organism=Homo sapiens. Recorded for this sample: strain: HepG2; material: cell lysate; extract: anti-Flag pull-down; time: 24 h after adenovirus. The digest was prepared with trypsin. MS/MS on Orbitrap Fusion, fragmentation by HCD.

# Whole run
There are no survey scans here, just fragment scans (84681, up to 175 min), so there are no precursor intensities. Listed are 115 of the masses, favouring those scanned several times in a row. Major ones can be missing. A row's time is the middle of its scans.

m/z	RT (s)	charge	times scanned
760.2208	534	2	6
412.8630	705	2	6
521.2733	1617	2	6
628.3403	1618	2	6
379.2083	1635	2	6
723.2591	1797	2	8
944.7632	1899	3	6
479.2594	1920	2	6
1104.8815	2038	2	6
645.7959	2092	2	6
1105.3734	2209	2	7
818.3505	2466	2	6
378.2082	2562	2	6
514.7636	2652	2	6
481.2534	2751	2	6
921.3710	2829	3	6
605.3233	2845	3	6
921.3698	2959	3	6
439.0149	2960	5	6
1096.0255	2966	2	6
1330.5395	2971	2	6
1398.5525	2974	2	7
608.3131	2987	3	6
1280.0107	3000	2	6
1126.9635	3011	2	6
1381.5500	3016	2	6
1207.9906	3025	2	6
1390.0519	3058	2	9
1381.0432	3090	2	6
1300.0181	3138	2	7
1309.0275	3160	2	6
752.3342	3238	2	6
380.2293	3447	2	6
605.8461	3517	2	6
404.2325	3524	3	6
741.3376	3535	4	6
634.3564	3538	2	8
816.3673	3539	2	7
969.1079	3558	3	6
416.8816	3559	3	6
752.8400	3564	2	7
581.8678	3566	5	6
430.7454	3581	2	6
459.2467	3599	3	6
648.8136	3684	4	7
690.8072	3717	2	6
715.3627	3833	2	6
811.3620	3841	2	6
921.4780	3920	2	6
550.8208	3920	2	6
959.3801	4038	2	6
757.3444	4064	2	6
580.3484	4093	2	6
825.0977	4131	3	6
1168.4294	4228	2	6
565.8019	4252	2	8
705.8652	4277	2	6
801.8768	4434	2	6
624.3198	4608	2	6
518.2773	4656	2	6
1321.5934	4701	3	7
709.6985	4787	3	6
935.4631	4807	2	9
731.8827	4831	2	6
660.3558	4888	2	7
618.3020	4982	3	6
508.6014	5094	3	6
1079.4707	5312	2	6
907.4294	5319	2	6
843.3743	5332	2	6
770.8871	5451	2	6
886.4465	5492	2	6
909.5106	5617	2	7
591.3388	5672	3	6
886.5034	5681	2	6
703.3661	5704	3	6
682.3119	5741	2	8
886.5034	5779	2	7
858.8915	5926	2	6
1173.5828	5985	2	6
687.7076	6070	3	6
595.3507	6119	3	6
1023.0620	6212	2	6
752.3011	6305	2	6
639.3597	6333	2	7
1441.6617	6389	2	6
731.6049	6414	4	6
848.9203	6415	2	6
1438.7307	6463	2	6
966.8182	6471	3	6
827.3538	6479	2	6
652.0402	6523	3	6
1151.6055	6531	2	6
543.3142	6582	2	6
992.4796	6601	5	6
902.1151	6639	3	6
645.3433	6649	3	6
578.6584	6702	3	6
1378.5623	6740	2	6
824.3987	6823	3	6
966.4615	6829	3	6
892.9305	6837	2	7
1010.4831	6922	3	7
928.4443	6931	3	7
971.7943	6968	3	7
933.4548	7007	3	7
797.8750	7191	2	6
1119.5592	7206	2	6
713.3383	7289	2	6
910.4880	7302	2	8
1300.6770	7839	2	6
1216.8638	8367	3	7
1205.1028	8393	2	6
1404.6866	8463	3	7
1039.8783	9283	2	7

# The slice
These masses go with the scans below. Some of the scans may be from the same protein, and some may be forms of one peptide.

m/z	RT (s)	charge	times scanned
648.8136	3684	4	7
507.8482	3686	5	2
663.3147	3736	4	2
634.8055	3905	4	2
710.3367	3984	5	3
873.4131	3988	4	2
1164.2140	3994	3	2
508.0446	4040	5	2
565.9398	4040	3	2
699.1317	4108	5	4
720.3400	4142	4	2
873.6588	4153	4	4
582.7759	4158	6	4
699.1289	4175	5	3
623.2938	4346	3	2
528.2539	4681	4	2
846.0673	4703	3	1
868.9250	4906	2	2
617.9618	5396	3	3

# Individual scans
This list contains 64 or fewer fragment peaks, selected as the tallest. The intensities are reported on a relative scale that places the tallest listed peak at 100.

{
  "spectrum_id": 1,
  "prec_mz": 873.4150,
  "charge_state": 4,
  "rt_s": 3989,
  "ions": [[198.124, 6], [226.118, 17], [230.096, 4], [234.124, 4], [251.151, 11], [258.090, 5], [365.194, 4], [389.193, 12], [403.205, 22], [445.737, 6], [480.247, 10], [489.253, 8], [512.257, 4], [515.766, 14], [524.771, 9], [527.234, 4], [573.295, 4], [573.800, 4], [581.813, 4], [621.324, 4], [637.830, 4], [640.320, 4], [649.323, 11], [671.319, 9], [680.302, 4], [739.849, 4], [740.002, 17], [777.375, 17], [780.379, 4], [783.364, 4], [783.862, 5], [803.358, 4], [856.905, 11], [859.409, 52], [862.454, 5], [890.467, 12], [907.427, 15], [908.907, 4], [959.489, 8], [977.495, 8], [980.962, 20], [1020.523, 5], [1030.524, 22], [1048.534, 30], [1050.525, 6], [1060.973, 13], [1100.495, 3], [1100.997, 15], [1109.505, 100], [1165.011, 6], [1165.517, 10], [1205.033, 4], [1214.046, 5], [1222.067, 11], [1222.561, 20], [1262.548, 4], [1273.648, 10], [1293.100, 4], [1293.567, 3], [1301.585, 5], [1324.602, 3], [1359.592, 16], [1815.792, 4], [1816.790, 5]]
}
Top hit: LHNFHQLSAPQPC(cam)FTFSHPNRDPMIDNNR
P(correct): 0.99
Protein: Protein arginine N-methyltransferase 5 (PRMT5, O14744)
Interpreted peaks: y18 2+ (1109.505), y7 (859.409), b9 (1048.534), b9-H2O (1030.524), y3 (403.205), y20 2+ isotope (1222.561), y16 2+ (980.962), b6 (777.375), y18 3+ (740.002), internal PQ (226.118), y18-NH3 2+ (1100.997), y15 2+ (907.427), b9-H2O 2+ (515.766), y17 2+ (1060.973), b7 (890.467), b6 2+ (389.193), y20 2+ (1222.067), b5 (649.323), b2 (251.151), y14 2+ (856.905), b11 (1273.648), b8-H2O 2+ (480.247), y19-NH3 2+ isotope (1165.517), b9 2+ (524.771), y11 2+ (671.319), b8 (977.495), b8-H2O (959.489), b8 2+ (489.253), b7 2+ (445.737), y19-NH3 2+ (1165.011), internal PQ-CO (198.124), internal PC(cam) (258.090), y13 2+ isotope (783.862), y13 2+ (783.364), y12 2+ (739.849), internal NFHQ (527.234), b3 (365.194), b10 2+ isotope (573.800), internal PC(cam)-CO (230.096), a5 (621.324), b10 2+ (573.295), b4 (512.257), y18-H2O 2+ (1100.495), y11-NH3 (1324.602)

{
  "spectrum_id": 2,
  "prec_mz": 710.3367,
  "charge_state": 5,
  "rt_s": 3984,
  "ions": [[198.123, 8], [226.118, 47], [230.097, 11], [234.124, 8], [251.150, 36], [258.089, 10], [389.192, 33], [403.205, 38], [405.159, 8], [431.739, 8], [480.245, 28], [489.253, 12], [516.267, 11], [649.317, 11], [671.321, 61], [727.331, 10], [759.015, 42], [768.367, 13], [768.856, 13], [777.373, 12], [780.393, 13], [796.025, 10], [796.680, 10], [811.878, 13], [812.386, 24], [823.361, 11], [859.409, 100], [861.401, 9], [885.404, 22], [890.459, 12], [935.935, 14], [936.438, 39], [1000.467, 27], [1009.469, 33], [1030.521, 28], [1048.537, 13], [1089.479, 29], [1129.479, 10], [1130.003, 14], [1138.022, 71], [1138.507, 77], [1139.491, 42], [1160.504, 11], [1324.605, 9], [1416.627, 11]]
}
Relative to scan 1, this peptide measures about 57.02 Da heavier. Shared peaks include that scan's b6, b6 2+, b7, b8 2+, b9, y3, y7 and y11 2+. Moved by the same mass, divided by the ion's charge: scan 1's y12 2+ to 768.367, y13 2+ to 811.878, y14 2+ to 885.404, y15 2+ to 935.935, y16 2+ to 1009.469.
Top hit: LHNFHQLSAPQPC(cam)FTFSH(cam)PNRDPMIDNNR
P(correct): 0.75
Protein: Protein arginine N-methyltransferase 5 (PRMT5, O14744), if the peptide is right
Interpreted peaks: y7 (859.409), y18 2+ (1138.022), y11 2+ (671.321), internal PQ (226.118), y18 3+ (759.015), y3 (403.205), b2 (251.150), b6 2+ (389.192), y16 2+ (1009.469), y17 2+ (1089.479), b8-H2O 2+ (480.245), b9-H2O (1030.521), y16-H2O 2+ (1000.467), y13 2+ isotope (812.386), y14 2+ (885.404), y15 2+ (935.935), y13 2+ (811.878), b9 (1048.537), y12 2+ (768.367), b8 2+ (489.253), b6 (777.373), b7 (890.459), internal PC(cam)-CO (230.097), b5 (649.317), y18-NH3 2+ (1129.479), internal PC(cam) (258.089), y11-NH3 (1324.605), internal PC(cam)F (405.159), internal PQ-CO (198.123)

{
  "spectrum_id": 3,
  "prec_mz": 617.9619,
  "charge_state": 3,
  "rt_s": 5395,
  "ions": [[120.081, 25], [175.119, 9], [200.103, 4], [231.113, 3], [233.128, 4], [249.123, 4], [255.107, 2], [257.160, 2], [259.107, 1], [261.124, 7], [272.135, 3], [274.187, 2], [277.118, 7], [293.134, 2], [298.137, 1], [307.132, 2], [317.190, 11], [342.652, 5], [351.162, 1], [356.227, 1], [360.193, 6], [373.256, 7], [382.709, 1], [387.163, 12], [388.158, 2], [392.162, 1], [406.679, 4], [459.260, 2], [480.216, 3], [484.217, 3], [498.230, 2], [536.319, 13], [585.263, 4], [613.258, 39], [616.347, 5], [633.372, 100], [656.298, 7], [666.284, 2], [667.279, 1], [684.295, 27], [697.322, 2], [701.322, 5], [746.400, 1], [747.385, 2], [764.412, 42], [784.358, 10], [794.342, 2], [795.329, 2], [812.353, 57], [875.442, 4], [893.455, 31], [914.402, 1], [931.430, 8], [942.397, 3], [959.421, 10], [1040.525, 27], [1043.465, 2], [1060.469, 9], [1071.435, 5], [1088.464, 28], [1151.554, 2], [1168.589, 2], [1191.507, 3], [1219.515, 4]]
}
Top hit: DRDPEAQFEMPYVVR
P(correct): 0.99
Protein: Protein arginine N-methyltransferase 5 (PRMT5, O14744)
Interpreted peaks: y5 (633.372), b7 (812.353), y6 (764.412), b5 (613.258), y7 (893.455), b9 (1088.464), b6 (684.295), y8 (1040.525), F immonium (120.081), y4 (536.319), b3 (387.163), y5 2+ (317.190), a7 (784.358), b8 (959.421), a9 (1060.469), y1 (175.119), a8 (931.430), internal FE (277.118), a6 (656.298), y3 (373.256), internal PY (261.124), internal PYV (360.193), y5-NH3 (616.347), b9-NH3 (1071.435), b6 2+ (342.652), a5 (585.263), internal PY-CO (233.128), y7-H2O (875.442), internal FE-CO (249.123), b10 (1219.515), internal AQ (200.103), b7 2+ (406.679), b4 (484.217), b8 2+ (480.216), a10 (1191.507), b8-NH3 (942.397), b2 (272.135), y2 (274.187), b6-H2O (666.284), y6-NH3 (747.385), b7-NH3 (795.329), b5 2+ (307.132), internal PYVV (459.260), y9 (1168.589), b7-H2O (794.342), b2-NH3 (255.107), y2-NH3 (257.160), internal RDPE (498.230), y9-NH3 (1151.554), internal FE-H2O (259.107), internal MPY (392.162), y3-NH3 (356.227), y6 2+ (382.709), internal PEA (298.137)

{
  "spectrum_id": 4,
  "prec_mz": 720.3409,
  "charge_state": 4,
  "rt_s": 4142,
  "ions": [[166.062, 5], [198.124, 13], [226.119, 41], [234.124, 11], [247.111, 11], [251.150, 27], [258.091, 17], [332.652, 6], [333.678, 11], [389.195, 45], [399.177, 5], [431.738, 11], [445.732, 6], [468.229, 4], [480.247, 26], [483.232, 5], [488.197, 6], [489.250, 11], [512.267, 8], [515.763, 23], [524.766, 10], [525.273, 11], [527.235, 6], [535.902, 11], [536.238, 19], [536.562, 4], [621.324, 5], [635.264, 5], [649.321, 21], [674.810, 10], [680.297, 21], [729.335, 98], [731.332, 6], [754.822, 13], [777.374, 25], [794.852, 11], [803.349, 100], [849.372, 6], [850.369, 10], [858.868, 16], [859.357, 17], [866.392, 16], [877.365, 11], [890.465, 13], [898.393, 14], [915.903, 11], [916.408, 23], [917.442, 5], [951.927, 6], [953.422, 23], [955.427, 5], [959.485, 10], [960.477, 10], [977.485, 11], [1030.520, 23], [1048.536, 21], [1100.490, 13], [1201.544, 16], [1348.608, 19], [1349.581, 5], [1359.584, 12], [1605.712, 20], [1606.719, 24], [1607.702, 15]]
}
Relative to scan 1, this peptide measures about 612.30 Da lighter. Shared peaks include scan 1's b6, b6 2+, b7, b7 2+, b8, b8 2+, b9 and b9 2+. Moved by the same mass, divided by the ion's charge: scan 1's y7 to 247.111 (y2 here), y16 2+ to 674.810 (y11 2+ here), y17 2+ to 754.822 (y12 2+ here), y18 2+ to 803.349 (y13 2+ here), y18 3+ to 535.902 (y13 3+ here).
Top hit: LHNFHQLSAPQPC(cam)FTFSHPNRDPM
P(correct): 0.99
Protein: Protein arginine N-methyltransferase 5 (PRMT5, O14744)
Interpreted peaks: y13 2+ (803.349), y6 (729.335), b6 2+ (389.195), internal PQ (226.119), b2 (251.150), b8-H2O 2+ (480.247), b6 (777.374), y13 isotope (1606.719), b9-H2O (1030.520), b9-H2O 2+ (515.763), y8 (953.422), y15 2+ isotope (916.408), b9 (1048.536), b5 (649.321), y13 (1605.712), internal HNFH (536.238), y11 (1348.608), internal PC(cam) (258.091), y7 (866.392), y14-NH3 2+ (858.868), y10 (1201.544), b7 (890.465), y9 (1100.490), y12 2+ (754.822), internal PQ-CO (198.124), y13 3+ (535.902), y15 2+ (915.903), y2 (247.111), b8 2+ (489.250), b8 (977.485), b8-NH3 (960.477), y11 2+ (674.810), b9 2+ (524.766), b8-H2O (959.485), b4 (512.267), internal NFHQ (527.235), y7-NH3 (849.372), b7 2+ (445.732), internal PNRD (483.232), internal HNF (399.177), a5 (621.324)

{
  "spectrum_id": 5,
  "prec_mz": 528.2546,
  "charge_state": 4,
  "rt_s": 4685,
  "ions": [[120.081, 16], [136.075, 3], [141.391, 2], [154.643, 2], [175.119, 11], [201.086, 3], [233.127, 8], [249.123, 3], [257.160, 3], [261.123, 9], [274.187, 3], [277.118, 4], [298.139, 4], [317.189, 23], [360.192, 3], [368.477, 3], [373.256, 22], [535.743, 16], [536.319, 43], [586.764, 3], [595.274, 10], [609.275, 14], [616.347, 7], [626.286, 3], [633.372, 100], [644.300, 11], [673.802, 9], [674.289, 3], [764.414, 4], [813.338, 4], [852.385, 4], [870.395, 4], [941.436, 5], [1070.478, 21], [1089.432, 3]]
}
Against scan 3, the neutral mass is about 258.13 Da heavier. Recurring here: that scan's y1, y2, y3, y4, y5, y5 2+ and y6. Shifted by that mass, divided by the ion's charge: that scan's b7 to 1070.478 (b9 here), b7 2+ to 535.743 (b9 2+ here), b8 2+ to 609.275 (b10 2+ here).
Top hit: EKDRDPEAQ(deam)FEMPYVVR
P(correct): 0.99
Protein: Protein arginine N-methyltransferase 5 (PRMT5, O14744)
Interpreted peaks: y5 (633.372), y4 (536.319), y5 2+ (317.189), y3 (373.256), b9 (1070.478), F immonium (120.081), b9 2+ (535.743), b10 2+ (609.275), b5 (644.300), y1 (175.119), b11 2+ (673.802), internal PY (261.123), internal PY-CO (233.127), y5-NH3 (616.347), b8 (941.436), internal Q(deam)F (277.118), b7-H2O (852.385), internal PEA (298.139), b7 (870.395), y6 (764.414), b5-H2O (626.286), internal EA (201.086), y2 (274.187), Y immonium (136.075), y2-NH3 (257.160), internal PYV (360.192), internal Q(deam)F-CO (249.123)

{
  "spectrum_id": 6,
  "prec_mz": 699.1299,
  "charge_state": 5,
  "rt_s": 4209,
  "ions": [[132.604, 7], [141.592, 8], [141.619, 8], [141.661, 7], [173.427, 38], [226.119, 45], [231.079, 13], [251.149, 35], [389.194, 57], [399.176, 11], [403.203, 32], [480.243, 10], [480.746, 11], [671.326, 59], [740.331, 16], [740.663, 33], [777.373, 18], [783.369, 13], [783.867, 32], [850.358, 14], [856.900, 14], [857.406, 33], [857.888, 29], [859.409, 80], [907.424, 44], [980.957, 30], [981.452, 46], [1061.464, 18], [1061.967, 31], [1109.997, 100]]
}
Top hit: LHNFHQLSAPQPC(cam)FTFSHPNRDPMIDNNR as its M+1 isotope
P(correct): 0.20
Close rivals: LHNFHQLSAPQ(deam)PC(cam)FTFSHPNRDPMIDNNR (0.10)
Protein: Protein arginine N-methyltransferase 5 (PRMT5, O14744), if the peptide is right
Interpreted peaks for the leading candidate: y7 (859.409), y11 2+ (671.326), b6 2+ (389.194), y16 2+ isotope (981.452), internal PQ (226.119), y15 2+ (907.424), b2 (251.149), y14 2+ isotope (857.406), y13 2+ isotope (783.867), y3 (403.203), y16 2+ (980.957), b6 (777.373), y14 2+ (856.900), y13 2+ (783.369), b8-NH3 2+ (480.746), internal HNF (399.176), b8-H2O 2+ (480.243)

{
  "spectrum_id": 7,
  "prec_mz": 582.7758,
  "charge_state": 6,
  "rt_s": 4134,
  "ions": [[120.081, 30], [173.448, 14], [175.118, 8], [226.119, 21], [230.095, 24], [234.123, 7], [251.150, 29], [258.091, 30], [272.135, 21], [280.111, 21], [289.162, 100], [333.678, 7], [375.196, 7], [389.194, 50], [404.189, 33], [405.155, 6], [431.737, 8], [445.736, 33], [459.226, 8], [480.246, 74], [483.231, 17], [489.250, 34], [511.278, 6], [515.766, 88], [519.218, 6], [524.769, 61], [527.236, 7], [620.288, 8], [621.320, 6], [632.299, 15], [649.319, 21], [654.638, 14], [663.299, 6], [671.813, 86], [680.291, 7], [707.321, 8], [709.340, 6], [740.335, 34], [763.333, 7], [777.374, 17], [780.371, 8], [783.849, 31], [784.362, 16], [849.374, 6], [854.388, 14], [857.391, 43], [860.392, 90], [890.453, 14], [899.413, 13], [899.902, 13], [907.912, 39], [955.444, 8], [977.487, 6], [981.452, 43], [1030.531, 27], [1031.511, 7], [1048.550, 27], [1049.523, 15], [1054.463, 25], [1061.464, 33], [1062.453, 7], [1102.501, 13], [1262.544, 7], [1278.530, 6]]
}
Relative to scan 1, the neutral mass is about 0.98 Da heavier. Recurring here: that scan's b6, b6 2+, b7, b7 2+, b8, b8 2+, b9 and b9 2+. Moved by the same mass, divided by the ion's charge: scan 1's y3 to 404.189, y7 to 860.392, y11 2+ to 671.813, y12 2+ to 740.335, y13 2+ to 783.849.
Top hit: LHNFHQLSAPQPC(cam)FTFSHPNRDPMIDN(deam)NR
P(correct): 0.98
Protein: Protein arginine N-methyltransferase 5 (PRMT5, O14744)
Interpreted peaks: y2 (289.162), y7 (860.392), b9-H2O 2+ (515.766), y11 2+ (671.813), b8-H2O 2+ (480.246), b9 2+ (524.769), b6 2+ (389.194), y14 2+ (857.391), y16 2+ (981.452), y15 2+ (907.912), b8 2+ (489.250), y12 2+ (740.335), b7 2+ (445.736), y3 (404.189), y17 2+ (1061.464), y13 2+ (783.849), F immonium (120.081), internal PC(cam) (258.091), b2 (251.150), b9 (1048.550), b9-H2O (1030.531), internal PC(cam)-CO (230.095), y2-NH3 (272.135), b5 (649.319), internal PQ (226.119), internal PNRD (483.231), b6 (777.374), y5 (632.299), b7 (890.453), y16 3+ (654.638), y15-NH3 2+ (899.413), y1 (175.118), internal NFHQ (527.236), b9-NH3 (1031.511), y6 (763.333), a5 (621.320), b8 (977.487), y11-NH3 2+ (663.299), y4 (519.218), internal PC(cam)F (405.155)

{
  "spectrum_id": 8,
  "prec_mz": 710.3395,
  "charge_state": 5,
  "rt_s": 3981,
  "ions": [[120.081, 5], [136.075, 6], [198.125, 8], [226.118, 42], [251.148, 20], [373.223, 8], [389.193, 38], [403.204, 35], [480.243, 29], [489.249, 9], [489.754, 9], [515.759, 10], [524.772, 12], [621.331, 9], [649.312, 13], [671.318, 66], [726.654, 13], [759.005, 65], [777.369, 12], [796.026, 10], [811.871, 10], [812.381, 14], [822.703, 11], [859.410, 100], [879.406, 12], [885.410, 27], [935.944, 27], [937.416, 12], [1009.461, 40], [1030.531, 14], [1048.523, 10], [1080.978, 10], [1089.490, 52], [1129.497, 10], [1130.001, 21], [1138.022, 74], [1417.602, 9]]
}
Against scan 1, the neutral mass is about 57.03 Da heavier. The peaks in common include scan 1's b6, b6 2+, b8 2+, b9, b9 2+, y3, y7 and y11 2+. Shifted by that mass, divided by the ion's charge: scan 1's y13 2+ to 811.871, y14 2+ to 885.410, y15 2+ to 935.944, y16 2+ to 1009.461, y17 2+ to 1089.490.
Top hit: LHNFHQLSAPQPC(cam)FTFSH(cam)PNRDPMIDNNR
P(correct): 0.70
Protein: Protein arginine N-methyltransferase 5 (PRMT5, O14744), if the peptide is right
Interpreted peaks: y7 (859.410), y18 2+ (1138.022), y11 2+ (671.318), y18 3+ (759.005), y17 2+ (1089.490), internal PQ (226.118), y16 2+ (1009.461), b6 2+ (389.193), y3 (403.204), b8-H2O 2+ (480.243), y15 2+ (935.944), y14 2+ (885.410), y18-NH3 2+ isotope (1130.001), b2 (251.148), b9-H2O (1030.531), y17 3+ (726.654), b5 (649.312), b9 2+ (524.772), b6 (777.369), y13 2+ (811.871), b9 (1048.523), y18-NH3 2+ (1129.497), b9-H2O 2+ (515.759), y17-NH3 2+ (1080.978), b8 2+ isotope (489.754), b8 2+ (489.249), internal PQ-CO (198.125), F immonium (120.081)

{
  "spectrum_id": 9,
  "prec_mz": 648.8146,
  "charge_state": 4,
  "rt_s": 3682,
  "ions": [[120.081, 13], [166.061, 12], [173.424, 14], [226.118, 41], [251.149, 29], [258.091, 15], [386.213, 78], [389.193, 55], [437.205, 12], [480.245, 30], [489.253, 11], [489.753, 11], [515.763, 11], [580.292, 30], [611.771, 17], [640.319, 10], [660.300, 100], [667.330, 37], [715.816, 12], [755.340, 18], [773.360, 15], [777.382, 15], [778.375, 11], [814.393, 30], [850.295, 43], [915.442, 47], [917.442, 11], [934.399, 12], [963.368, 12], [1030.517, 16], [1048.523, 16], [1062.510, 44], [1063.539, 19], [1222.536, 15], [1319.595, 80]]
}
Against scan 4, the neutral mass is about 286.11 Da lighter. The peaks in common include scan 4's b2, b6, b6 2+, b8 2+ and b9. Moved by the same mass: that scan's y7 to 580.292 (y4 here), y8 to 667.330 (y5 here), y9 to 814.393 (y6 here), y10 to 915.442 (y7 here), y11 to 1062.510 (y8 here).
Top hit: LHNFHQLSAPQPC(cam)FTFSH(cam)PNR
P(correct): 0.90
Protein: Protein arginine N-methyltransferase 5 (PRMT5, O14744)
Interpreted peaks: y10 2+ (660.300), y10 (1319.595), y3 (386.213), b6 2+ (389.193), y7 (915.442), y8 (1062.510), internal PQ (226.118), y5 (667.330), y6 (814.393), b8-H2O 2+ (480.245), y4 (580.292), b2 (251.149), y9 2+ (611.771), b9 (1048.523), b9-H2O (1030.517), b6 (777.382), internal PC(cam) (258.091), y9 (1222.536), F immonium (120.081), y11-NH3 2+ (715.816), b8 2+ isotope (489.753), b9-H2O 2+ (515.763), b8 2+ (489.253)

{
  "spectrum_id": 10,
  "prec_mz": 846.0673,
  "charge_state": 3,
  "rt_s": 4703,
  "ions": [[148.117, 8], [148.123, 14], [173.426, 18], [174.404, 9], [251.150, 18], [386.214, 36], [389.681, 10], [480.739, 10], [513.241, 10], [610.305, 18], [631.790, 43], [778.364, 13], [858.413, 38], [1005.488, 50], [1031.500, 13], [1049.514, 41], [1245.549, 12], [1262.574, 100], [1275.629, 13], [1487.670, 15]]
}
Top hit: LHN(deam)FHQLSAPQPC(cam)FTFSHPNR
P(correct): 0.80
Close rivals: LHNFHQ(deam)LSAPQPC(cam)FTFSHPNR (0.05)
Protein: Protein arginine N-methyltransferase 5 (PRMT5, O14744)
Interpreted peaks for the leading candidate: y10 (1262.574), y8 (1005.488), y10 2+ (631.790), b9 (1049.514), y7 (858.413), y3 (386.214), b2 (251.150), y5 (610.305), y12 (1487.670), b6 (778.364), b9-H2O (1031.500), y10-NH3 (1245.549), b4 (513.241), b8-H2O 2+ (480.739), b6 2+ (389.681)

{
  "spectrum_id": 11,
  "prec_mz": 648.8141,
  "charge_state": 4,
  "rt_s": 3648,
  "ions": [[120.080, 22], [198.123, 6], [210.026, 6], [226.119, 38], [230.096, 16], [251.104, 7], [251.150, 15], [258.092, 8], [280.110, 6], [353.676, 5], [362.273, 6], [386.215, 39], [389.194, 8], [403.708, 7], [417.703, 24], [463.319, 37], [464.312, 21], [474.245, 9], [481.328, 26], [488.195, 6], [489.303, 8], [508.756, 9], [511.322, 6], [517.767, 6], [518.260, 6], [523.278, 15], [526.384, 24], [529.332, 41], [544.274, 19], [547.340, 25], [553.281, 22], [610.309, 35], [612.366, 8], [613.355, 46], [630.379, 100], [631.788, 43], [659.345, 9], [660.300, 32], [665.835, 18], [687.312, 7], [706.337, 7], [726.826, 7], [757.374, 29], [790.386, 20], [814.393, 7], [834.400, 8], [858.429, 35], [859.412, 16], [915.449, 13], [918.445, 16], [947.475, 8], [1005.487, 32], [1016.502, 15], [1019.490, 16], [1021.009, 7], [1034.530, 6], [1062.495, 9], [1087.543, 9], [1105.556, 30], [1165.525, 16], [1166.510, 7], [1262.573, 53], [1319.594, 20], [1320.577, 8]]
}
Top hit: LHNFH(cam)QLSAPQPC(cam)FTFSHPNR
P(correct): 0.70
Protein: Protein arginine N-methyltransferase 5 (PRMT5, O14744), if the peptide is right
Interpreted peaks: y10 (1262.573), y10 2+ (631.788), y3 (386.215), internal PQ (226.119), y7 (858.429), y5 (610.309), y8 (1005.487), b9 (1105.556), y6 (757.374), b6 2+ (417.703), b9 2+ (553.281), F immonium (120.080), b9-H2O 2+ (544.274), b11 2+ (665.835), internal PC(cam)-CO (230.096), b14-NH3 2+ (859.412), b15 2+ (918.445), y9 (1165.525), b2 (251.150), y4 (523.278), b8-H2O (1016.502), b7 2+ (474.245), b8-H2O 2+ (508.756), b9-H2O (1087.543), b7 (947.475), internal PC(cam) (258.092), b6 (834.400), b5 (706.337), y11-NH3 2+ (687.312), b8 (1034.530), b8 2+ (517.767), internal PQ-CO (198.123), b5 2+ (353.676)

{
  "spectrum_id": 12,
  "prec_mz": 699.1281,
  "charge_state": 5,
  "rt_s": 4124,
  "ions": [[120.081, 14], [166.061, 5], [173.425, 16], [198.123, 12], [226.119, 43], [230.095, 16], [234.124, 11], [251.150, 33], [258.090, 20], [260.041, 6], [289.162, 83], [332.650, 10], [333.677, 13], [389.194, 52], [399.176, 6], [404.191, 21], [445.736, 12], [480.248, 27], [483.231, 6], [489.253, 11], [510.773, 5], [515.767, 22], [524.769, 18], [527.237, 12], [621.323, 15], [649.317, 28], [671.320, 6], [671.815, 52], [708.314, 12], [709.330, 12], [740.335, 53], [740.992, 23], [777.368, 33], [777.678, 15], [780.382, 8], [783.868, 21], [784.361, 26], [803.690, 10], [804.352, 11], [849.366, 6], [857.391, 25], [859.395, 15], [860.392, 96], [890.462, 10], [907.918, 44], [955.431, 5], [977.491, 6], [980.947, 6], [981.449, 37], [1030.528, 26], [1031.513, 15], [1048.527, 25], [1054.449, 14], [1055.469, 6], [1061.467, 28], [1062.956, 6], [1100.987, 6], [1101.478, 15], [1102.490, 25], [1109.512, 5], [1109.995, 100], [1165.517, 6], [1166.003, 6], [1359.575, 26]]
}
Same neutral mass as scan 7, at another charge and at about the same time. The peaks in common include scan 7's y3, y7, y11 2+, y12 2+, y14 2+, y15 2+, y16 2+ and y17 2+.
Top hit: LHNFHQLSAPQPC(cam)FTFSHPNRDPMIDN(deam)NR
P(correct): 0.95
Protein: Protein arginine N-methyltransferase 5 (PRMT5, O14744)
Interpreted peaks: y18 2+ (1109.995), y7 (860.392), y2 (289.162), y12 2+ (740.335), b6 2+ (389.194), y11 2+ (671.815), y15 2+ (907.918), internal PQ (226.119), y16 2+ (981.449), b2 (251.150), b6 (777.368), y17 2+ (1061.467), b5 (649.317), b8-H2O 2+ (480.248), b9-H2O (1030.528), y14 2+ (857.391), b9 (1048.527), b9-H2O 2+ (515.767), y13 2+ (783.868), y3 (404.191), internal PC(cam) (258.090), b9 2+ (524.769), internal PC(cam)-CO (230.095), y18-NH3 2+ (1101.478), b9-NH3 (1031.513), a5 (621.323), F immonium (120.081), b7 2+ (445.736), internal PQ-CO (198.123), internal NFHQ (527.237), b8 2+ (489.253), b7 (890.462), y19-NH3 2+ (1165.517), b8 (977.491), internal PNRD (483.231), internal HNF (399.176), y18-H2O 2+ (1100.987)

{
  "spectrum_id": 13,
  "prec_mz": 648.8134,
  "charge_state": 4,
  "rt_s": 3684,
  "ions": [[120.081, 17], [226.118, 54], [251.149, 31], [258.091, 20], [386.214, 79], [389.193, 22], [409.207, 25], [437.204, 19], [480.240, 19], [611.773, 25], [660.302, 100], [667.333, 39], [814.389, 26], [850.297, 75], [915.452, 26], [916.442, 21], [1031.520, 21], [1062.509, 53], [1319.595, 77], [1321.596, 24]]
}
Top hit: LHNFHQLSAPQPC(cam)FTFSH(cam)PNR
P(correct): 0.40
Protein: Protein arginine N-methyltransferase 5 (PRMT5, O14744), if the peptide is right
Interpreted peaks: y10 2+ (660.302), y3 (386.214), y10 (1319.595), internal PQ (226.118), y8 (1062.509), y5 (667.333), b2 (251.149), y6 (814.389), y7 (915.452), y9 2+ (611.773), b6 2+ (389.193), b9-NH3 (1031.520), internal PC(cam) (258.091), b8-H2O 2+ (480.240), F immonium (120.081)

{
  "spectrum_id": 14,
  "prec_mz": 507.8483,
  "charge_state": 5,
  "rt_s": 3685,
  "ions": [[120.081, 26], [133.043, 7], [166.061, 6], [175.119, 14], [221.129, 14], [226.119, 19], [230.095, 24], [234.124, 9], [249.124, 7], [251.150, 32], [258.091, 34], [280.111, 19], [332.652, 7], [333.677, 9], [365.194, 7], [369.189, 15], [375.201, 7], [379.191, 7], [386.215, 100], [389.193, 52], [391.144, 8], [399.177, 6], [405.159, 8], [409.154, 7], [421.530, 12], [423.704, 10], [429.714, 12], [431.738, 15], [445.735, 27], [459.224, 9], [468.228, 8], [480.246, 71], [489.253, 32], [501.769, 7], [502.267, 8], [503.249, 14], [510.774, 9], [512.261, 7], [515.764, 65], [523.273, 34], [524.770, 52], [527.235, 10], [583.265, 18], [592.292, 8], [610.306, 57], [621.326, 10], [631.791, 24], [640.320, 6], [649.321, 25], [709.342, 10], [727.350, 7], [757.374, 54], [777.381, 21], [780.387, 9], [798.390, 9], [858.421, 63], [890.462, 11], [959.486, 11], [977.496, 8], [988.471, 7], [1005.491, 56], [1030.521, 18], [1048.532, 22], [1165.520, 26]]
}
Against scan 9, the neutral mass is about 57.02 Da lighter. Shared peaks include that scan's b2, b6, b6 2+, b8 2+, b9 and y3. Shifted by that mass: scan 9's y4 to 523.273, y5 to 610.306, y6 to 757.374, y7 to 858.421, y8 to 1005.491.
Top hit: LHNFHQLSAPQPC(cam)FTFSHPNR
P(correct): 0.99
Protein: Protein arginine N-methyltransferase 5 (PRMT5, O14744)
Interpreted peaks: y3 (386.215), b8-H2O 2+ (480.246), b9-H2O 2+ (515.764), y7 (858.421), y5 (610.306), y8 (1005.491), y6 (757.374), b6 2+ (389.193), b9 2+ (524.770), y4 (523.273), internal PC(cam) (258.091), b2 (251.150), b8 2+ (489.253), b7 2+ (445.735), y9 (1165.520), F immonium (120.081), b5 (649.321), y10 2+ (631.791), internal PC(cam)-CO (230.095), b9 (1048.532), b6 (777.381), internal PQ (226.119), y9 2+ (583.265), b9-H2O (1030.521), y3-NH3 (369.189), y8 2+ (503.249), y1 (175.119), internal FT-CO (221.129), y7 2+ (429.714), y10 3+ (421.530), b8-H2O (959.486), b7 (890.462), a5 (621.326), internal NFHQ (527.235), internal PC(cam)F (405.159), y5-H2O (592.292), internal C(cam)FT-H2O (391.144), b8 (977.496), b3 (365.194), internal C(cam)FT (409.154), y6 2+ (379.191), C(cam) immonium (133.043), b4 (512.261), y8-NH3 (988.471), internal FT (249.124), internal HNF (399.177)

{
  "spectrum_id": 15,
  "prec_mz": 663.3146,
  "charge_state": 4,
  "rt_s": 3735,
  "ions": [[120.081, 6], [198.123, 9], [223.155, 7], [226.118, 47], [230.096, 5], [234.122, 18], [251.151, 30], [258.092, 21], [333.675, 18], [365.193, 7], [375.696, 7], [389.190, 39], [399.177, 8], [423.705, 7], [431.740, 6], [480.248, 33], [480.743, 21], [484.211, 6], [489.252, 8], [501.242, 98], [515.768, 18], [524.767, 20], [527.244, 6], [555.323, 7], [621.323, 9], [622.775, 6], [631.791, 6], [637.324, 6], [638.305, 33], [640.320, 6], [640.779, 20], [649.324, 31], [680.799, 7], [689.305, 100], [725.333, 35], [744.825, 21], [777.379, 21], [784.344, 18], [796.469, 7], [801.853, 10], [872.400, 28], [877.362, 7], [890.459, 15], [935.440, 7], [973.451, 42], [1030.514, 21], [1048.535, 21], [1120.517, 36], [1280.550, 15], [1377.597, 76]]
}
Compared with scan 9, the neutral mass is about 58.00 Da heavier. Shared peaks include that scan's b2, b6, b6 2+, b8 2+ and b9. Shifted by that mass: that scan's y4 to 638.305 (y5 here), y5 to 725.333 (y6 here), y6 to 872.400 (y7 here), y7 to 973.451 (y8 here), y8 to 1120.517 (y9 here).
Top hit: LHNFHQLSAPQPC(cam)FTFSHPNRD
P(correct): 0.99
Protein: Protein arginine N-methyltransferase 5 (PRMT5, O14744)
Interpreted peaks: y11 2+ (689.305), y4 (501.242), y11 (1377.597), internal PQ (226.118), y8 (973.451), b6 2+ (389.190), y9 (1120.517), y6 (725.333), b8-H2O 2+ (480.248), y5 (638.305), b5 (649.324), b2 (251.151), y7 (872.400), internal PC(cam) (258.092), b9 (1048.535), b8-NH3 2+ (480.743), y12-NH3 2+ (744.825), b9-H2O (1030.514), b6 (777.379), y10 2+ (640.779), b9 2+ (524.767), b9-H2O 2+ (515.768), y10 (1280.550), b7 (890.459), y13 2+ (801.853), internal PQ-CO (198.123), a5 (621.323), b8 2+ (489.252), internal HNF (399.177), a2 (223.155), b3 (365.193), y4-NH3 (484.211), F immonium (120.081), b11 2+ (637.324), internal PC(cam)-CO (230.096)

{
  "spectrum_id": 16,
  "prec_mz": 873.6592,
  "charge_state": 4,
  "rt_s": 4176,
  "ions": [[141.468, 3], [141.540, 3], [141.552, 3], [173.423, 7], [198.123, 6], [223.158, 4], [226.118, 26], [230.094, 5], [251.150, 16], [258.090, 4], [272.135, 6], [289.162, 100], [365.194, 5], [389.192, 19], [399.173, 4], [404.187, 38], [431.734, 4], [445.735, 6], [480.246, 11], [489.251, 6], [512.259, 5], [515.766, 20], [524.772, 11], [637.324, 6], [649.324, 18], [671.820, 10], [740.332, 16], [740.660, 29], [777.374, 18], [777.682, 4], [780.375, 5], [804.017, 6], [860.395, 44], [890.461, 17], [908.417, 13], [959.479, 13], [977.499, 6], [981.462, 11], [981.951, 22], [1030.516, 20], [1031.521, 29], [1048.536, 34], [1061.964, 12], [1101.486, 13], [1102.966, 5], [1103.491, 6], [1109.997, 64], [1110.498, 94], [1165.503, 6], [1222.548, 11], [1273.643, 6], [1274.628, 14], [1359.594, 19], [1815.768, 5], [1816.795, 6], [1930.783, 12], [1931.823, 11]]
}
The same neutral mass as scan 7, at another charge. The peaks in common include scan 7's b9, b9 2+, y2, y3, y7, y11 2+, y12 2+ and y16 2+.
Top hit: LHNFHQLSAPQPC(cam)FTFSHPNRDPMIDN(deam)NR
P(correct): 0.98
Protein: Protein arginine N-methyltransferase 5 (PRMT5, O14744)
Interpreted peaks: y2 (289.162), y18 2+ isotope (1110.498), y18 2+ (1109.997), y7 (860.395), y3 (404.187), b9 (1048.536), b9-NH3 (1031.521), internal PQ (226.118), b9-H2O 2+ (515.766), b9-H2O (1030.516), b6 2+ (389.192), b5 (649.324), b6 (777.374), b7 (890.461), b2 (251.150), y12 2+ (740.332), b8-H2O (959.479), y18-NH3 2+ (1101.486), y16 2+ (981.462), b8-H2O 2+ (480.246), y20 2+ (1222.548), b9 2+ (524.772), y11 2+ (671.820), b7 2+ (445.735), y2-NH3 (272.135), b11 (1273.643), internal PQ-CO (198.123), y19-NH3 2+ (1165.503), b8 (977.499), b11 2+ (637.324), b8 2+ (489.251), b4 (512.259), b3 (365.194), internal PC(cam)-CO (230.094), internal PC(cam) (258.090), a2 (223.158)

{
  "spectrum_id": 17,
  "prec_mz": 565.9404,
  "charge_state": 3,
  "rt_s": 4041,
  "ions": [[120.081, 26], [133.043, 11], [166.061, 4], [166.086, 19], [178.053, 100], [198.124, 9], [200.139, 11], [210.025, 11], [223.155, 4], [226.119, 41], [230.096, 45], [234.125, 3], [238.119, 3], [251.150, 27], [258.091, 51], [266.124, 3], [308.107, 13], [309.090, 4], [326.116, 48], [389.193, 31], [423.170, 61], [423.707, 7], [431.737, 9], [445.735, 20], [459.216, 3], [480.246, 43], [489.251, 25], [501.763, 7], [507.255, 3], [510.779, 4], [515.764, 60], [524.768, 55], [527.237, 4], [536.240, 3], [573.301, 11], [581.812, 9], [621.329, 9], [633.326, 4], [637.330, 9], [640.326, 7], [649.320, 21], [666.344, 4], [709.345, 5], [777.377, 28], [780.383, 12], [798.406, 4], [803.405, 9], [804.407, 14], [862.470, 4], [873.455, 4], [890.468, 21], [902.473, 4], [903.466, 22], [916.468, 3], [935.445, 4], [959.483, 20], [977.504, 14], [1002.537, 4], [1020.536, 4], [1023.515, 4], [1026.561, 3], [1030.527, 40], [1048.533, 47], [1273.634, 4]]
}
Compared with scan 14, the neutral mass is about 839.41 Da lighter. Recurring here: scan 14's b5, b6, b6 2+, b7, b7 2+, b8 2+, b9 and b9 2+. Moved by the same mass: that scan's y8 to 166.086 (y1 here), y9 to 326.116 (y2 here).
Top hit: LHNFHQLSAPQPC(cam)F
P(correct): 0.99
Protein: Protein arginine N-methyltransferase 5 (PRMT5, O14744)
Interpreted peaks: y3 (423.170), b9-H2O 2+ (515.764), b9 2+ (524.768), internal PC(cam) (258.091), y2 (326.116), b9 (1048.533), internal PC(cam)-CO (230.096), b8-H2O 2+ (480.246), internal PQ (226.119), b9-H2O (1030.527), b6 2+ (389.193), b6 (777.377), b2 (251.150), F immonium (120.081), b8 2+ (489.251), b5 (649.320), b7 (890.468), b7 2+ (445.735), b8-H2O (959.483), y1 (166.086), y2-H2O (308.107), C(cam) immonium (133.043), b10 2+ (573.301), internal PQ-CO (198.124), a5 (621.329), b11 2+ (637.330), internal NFHQ (527.237), a2 (223.155), a9 (1020.536), b11 (1273.634), a7 (862.470), internal HNFH (536.240), internal HQ (266.124)

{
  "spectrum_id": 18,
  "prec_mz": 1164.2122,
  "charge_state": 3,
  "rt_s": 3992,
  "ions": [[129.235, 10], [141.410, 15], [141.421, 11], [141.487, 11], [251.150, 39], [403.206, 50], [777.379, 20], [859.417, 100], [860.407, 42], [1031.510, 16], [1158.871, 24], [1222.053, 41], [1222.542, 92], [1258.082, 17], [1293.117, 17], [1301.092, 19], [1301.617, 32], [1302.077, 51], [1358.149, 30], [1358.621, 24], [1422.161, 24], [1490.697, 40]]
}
Same neutral mass as scan 1, at another charge and at about the same time. Recurring here: that scan's b2, b6, y3, y7 and y20 2+.
Top hit: LHNFHQLSAPQPC(cam)FTFSHPNRDPMIDNNR
P(correct): 0.60
Protein: Protein arginine N-methyltransferase 5 (PRMT5, O14744), if the peptide is right
Interpreted peaks: y7 (859.417), y3 (403.206), y20 2+ (1222.053), b2 (251.150), b24-NH3 2+ (1422.161), b6 (777.379), y22 2+ (1301.092), b9-NH3 (1031.510)

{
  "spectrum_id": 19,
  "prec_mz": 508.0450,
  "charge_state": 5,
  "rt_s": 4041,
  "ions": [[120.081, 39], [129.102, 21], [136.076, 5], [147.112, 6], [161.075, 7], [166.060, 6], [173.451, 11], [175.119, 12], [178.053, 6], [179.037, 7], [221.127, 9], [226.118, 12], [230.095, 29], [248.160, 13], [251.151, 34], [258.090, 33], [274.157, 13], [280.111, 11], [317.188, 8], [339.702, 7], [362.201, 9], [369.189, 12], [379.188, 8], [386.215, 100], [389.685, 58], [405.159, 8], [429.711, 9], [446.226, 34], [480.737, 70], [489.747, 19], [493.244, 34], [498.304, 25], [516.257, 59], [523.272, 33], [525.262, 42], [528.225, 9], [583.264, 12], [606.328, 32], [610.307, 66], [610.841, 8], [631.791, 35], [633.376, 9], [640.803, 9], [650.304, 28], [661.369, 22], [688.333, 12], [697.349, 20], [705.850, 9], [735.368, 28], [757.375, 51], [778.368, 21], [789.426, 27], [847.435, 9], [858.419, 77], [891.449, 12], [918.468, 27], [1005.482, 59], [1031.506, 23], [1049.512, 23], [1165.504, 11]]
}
Relative to scan 14, the neutral mass is about 0.98 Da heavier. The peaks in common include that scan's y6, y6 2+, y7, y7 2+, y8, y9, y9 2+ and y10 2+. Shifted by that mass, divided by the ion's charge: that scan's b5 to 650.304, b6 to 778.368, b6 2+ to 389.685, b7 to 891.449, b7 2+ to 446.226.
Top hit: LHN(deam)FHQLSAPQPC(cam)FTFSHPNR
P(correct): 0.95
Protein: Protein arginine N-methyltransferase 5 (PRMT5, O14744)
Interpreted peaks: y3 (386.215), y7 (858.419), b8-H2O 2+ (480.737), y5 (610.307), y8 (1005.482), b9-H2O 2+ (516.257), b6 2+ (389.685), y6 (757.375), b9 2+ (525.262), F immonium (120.081), y10 2+ (631.791), b2 (251.151), b7 2+ (446.226), y4 (523.272), internal PC(cam) (258.090), internal PC(cam)-CO (230.095), b5 (650.304), b9-H2O (1031.506), b9 (1049.512), b6 (778.368), b8 2+ (489.747), y1 (175.119), y9 2+ (583.264), internal PQ (226.118), b7 (891.449), y3-NH3 (369.189), y9 (1165.504), y7 2+ (429.711), internal PC(cam)F (405.159), y6 2+ (379.188)

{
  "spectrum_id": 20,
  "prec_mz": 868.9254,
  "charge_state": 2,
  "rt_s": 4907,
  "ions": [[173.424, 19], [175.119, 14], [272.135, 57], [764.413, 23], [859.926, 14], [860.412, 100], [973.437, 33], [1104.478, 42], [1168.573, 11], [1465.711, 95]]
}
Against scan 3, this peptide measures about 115.03 Da lighter. Recurring here: that scan's y1, y6 and y9. Shifted by that mass: scan 3's b3 to 272.135 (b2 here), b9 to 973.437 (b8 here), b10 to 1104.478 (b9 here).
Top hit: RDPEAQFEMPYVVR
P(correct): 0.90
Protein: Protein arginine N-methyltransferase 5 (PRMT5, O14744)
Interpreted peaks: p-NH3 2+ (860.412), y12 (1465.711), b2 (272.135), b9 (1104.478), b8 (973.437), y6 (764.413), p-H2O 2+ (859.926), y1 (175.119), y9 (1168.573)

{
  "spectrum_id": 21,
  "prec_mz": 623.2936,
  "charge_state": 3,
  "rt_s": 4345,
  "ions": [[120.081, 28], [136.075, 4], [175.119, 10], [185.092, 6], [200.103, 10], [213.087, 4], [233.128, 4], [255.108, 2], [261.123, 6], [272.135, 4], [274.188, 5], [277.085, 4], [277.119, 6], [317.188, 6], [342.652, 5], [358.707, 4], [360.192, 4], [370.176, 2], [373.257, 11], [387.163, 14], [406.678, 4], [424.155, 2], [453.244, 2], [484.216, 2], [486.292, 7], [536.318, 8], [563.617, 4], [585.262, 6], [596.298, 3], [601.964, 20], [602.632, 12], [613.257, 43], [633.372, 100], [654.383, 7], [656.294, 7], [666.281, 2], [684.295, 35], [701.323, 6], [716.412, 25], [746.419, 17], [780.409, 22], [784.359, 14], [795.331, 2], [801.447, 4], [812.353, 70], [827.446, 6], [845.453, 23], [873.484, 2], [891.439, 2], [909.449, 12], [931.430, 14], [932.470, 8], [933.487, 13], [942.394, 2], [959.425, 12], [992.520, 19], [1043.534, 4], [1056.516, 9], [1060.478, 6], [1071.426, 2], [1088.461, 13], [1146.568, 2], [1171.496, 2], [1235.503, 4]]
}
Compared with scan 3, this peptide measures about 16.00 Da heavier. The peaks in common include scan 3's b8, b9, y1, y2, y3, y4, y5 and y5 2+. Moved by the same mass: that scan's b10 to 1235.503, y6 to 780.409, y7 to 909.449, y8 to 1056.516.
Top hit: DRDPEAQFEM(ox)PYVVR
P(correct): 0.99
Protein: Protein arginine N-methyltransferase 5 (PRMT5, O14744)
Interpreted peaks: y5 (633.372), b7 (812.353), b5 (613.257), b6 (684.295), F immonium (120.081), y6-CH4SO (716.412), y7-CH4SO (845.453), y6 (780.409), p-CH4SO 3+ (601.964), y8-CH4SO (992.520), a7 (784.359), b3 (387.163), a8 (931.430), b9 (1088.461), y7 (909.449), b8 (959.425), y3 (373.257), internal AQ (200.103), y1 (175.119), y8 (1056.516), y4 (536.318), y5 2+ (317.188), internal DP-CO (185.092), internal PY (261.123), a5 (585.262), internal FE (277.119), y2 (274.188), b6 2+ (342.652), internal PY-CO (233.128), internal EM(ox) (277.085), Y immonium (136.075), b7 2+ (406.678), internal DP (213.087), b2 (272.135), b10 (1235.503), internal PYV (360.192), b2-NH3 (255.108), b10-CH4SO (1171.496), internal FEM(ox) (424.155), b4 (484.216), y7-H2O (891.439), b6-H2O (666.281), b7-NH3 (795.331), b9-NH3 (1071.426), b8-NH3 (942.394)

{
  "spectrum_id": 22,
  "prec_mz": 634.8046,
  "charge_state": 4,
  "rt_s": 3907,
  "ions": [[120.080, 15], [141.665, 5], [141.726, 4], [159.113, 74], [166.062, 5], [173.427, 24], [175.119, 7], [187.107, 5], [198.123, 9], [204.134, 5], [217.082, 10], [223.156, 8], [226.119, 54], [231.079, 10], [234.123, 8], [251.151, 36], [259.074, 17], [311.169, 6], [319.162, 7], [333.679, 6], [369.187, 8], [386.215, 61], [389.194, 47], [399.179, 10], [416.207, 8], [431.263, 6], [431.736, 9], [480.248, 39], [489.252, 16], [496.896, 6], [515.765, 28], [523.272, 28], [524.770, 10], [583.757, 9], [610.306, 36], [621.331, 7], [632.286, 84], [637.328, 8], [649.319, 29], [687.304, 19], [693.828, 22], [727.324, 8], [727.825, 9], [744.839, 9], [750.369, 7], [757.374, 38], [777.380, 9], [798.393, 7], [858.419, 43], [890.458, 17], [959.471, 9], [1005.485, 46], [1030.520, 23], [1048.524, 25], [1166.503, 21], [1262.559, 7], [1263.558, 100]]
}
Top hit: no confident match

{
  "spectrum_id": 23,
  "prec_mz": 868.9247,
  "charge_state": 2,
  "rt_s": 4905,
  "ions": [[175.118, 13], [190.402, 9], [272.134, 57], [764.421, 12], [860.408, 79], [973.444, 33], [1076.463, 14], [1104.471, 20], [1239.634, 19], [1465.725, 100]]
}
The same precursor as scan 20 and at about the same time. Shared peaks include that scan's b2, b8, b9, y1, y6 and y12.
Top hit: RDPEAQFEMPYVVR
P(correct): 0.90
Protein: Protein arginine N-methyltransferase 5 (PRMT5, O14744)
Interpreted peaks: y12 (1465.725), p-NH3 2+ (860.408), b2 (272.134), b8 (973.444), b9 (1104.471), y10 (1239.634), y1 (175.118), y6 (764.421)

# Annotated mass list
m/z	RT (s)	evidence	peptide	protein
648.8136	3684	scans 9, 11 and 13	LHNFHQLSAPQPC(cam)FTFSH(cam)PNR	PRMT5
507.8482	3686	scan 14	LHNFHQLSAPQPC(cam)FTFSHPNR	PRMT5
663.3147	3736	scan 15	LHNFHQLSAPQPC(cam)FTFSHPNRD	PRMT5
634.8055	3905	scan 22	unknown	-
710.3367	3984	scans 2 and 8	LHNFHQLSAPQPC(cam)FTFSH(cam)PNRDPMIDNNR (uncertain)	PRMT5, if the peptide is right
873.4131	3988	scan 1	LHNFHQLSAPQPC(cam)FTFSHPNRDPMIDNNR	PRMT5
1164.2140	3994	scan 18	LHNFHQLSAPQPC(cam)FTFSHPNRDPMIDNNR (uncertain)	PRMT5, if the peptide is right
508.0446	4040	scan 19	LHN(deam)FHQLSAPQPC(cam)FTFSHPNR	PRMT5
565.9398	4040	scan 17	LHNFHQLSAPQPC(cam)F	PRMT5
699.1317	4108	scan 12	LHNFHQLSAPQPC(cam)FTFSHPNRDPMIDN(deam)NR	PRMT5
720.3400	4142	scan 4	LHNFHQLSAPQPC(cam)FTFSHPNRDPM	PRMT5
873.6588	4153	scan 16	LHNFHQLSAPQPC(cam)FTFSHPNRDPMIDN(deam)NR	PRMT5
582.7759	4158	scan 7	LHNFHQLSAPQPC(cam)FTFSHPNRDPMIDN(deam)NR	PRMT5
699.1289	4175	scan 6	LHNFHQLSAPQPC(cam)FTFSHPNRDPMIDNNR as its M+1 isotope (only a guess)	PRMT5, if the peptide is right
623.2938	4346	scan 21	DRDPEAQFEM(ox)PYVVR	PRMT5
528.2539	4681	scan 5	EKDRDPEAQ(deam)FEMPYVVR	PRMT5
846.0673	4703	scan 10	LHN(deam)FHQLSAPQPC(cam)FTFSHPNR (site uncertain)	PRMT5
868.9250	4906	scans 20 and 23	RDPEAQFEMPYVVR	PRMT5
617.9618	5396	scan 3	DRDPEAQFEMPYVVR	PRMT5

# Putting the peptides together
- Scans 1, 3, 4, 5, 7, 9, 10, 12, 14, 15, 16, 17, 19, 20, 21 and 23: 8 peptides of Protein arginine N-methyltransferase 5 (PRMT5, O14744). These scans cover residues 489-534 of its 637 residues. Scans 2, 6, 8, 11, 13 and 18 may belong here too.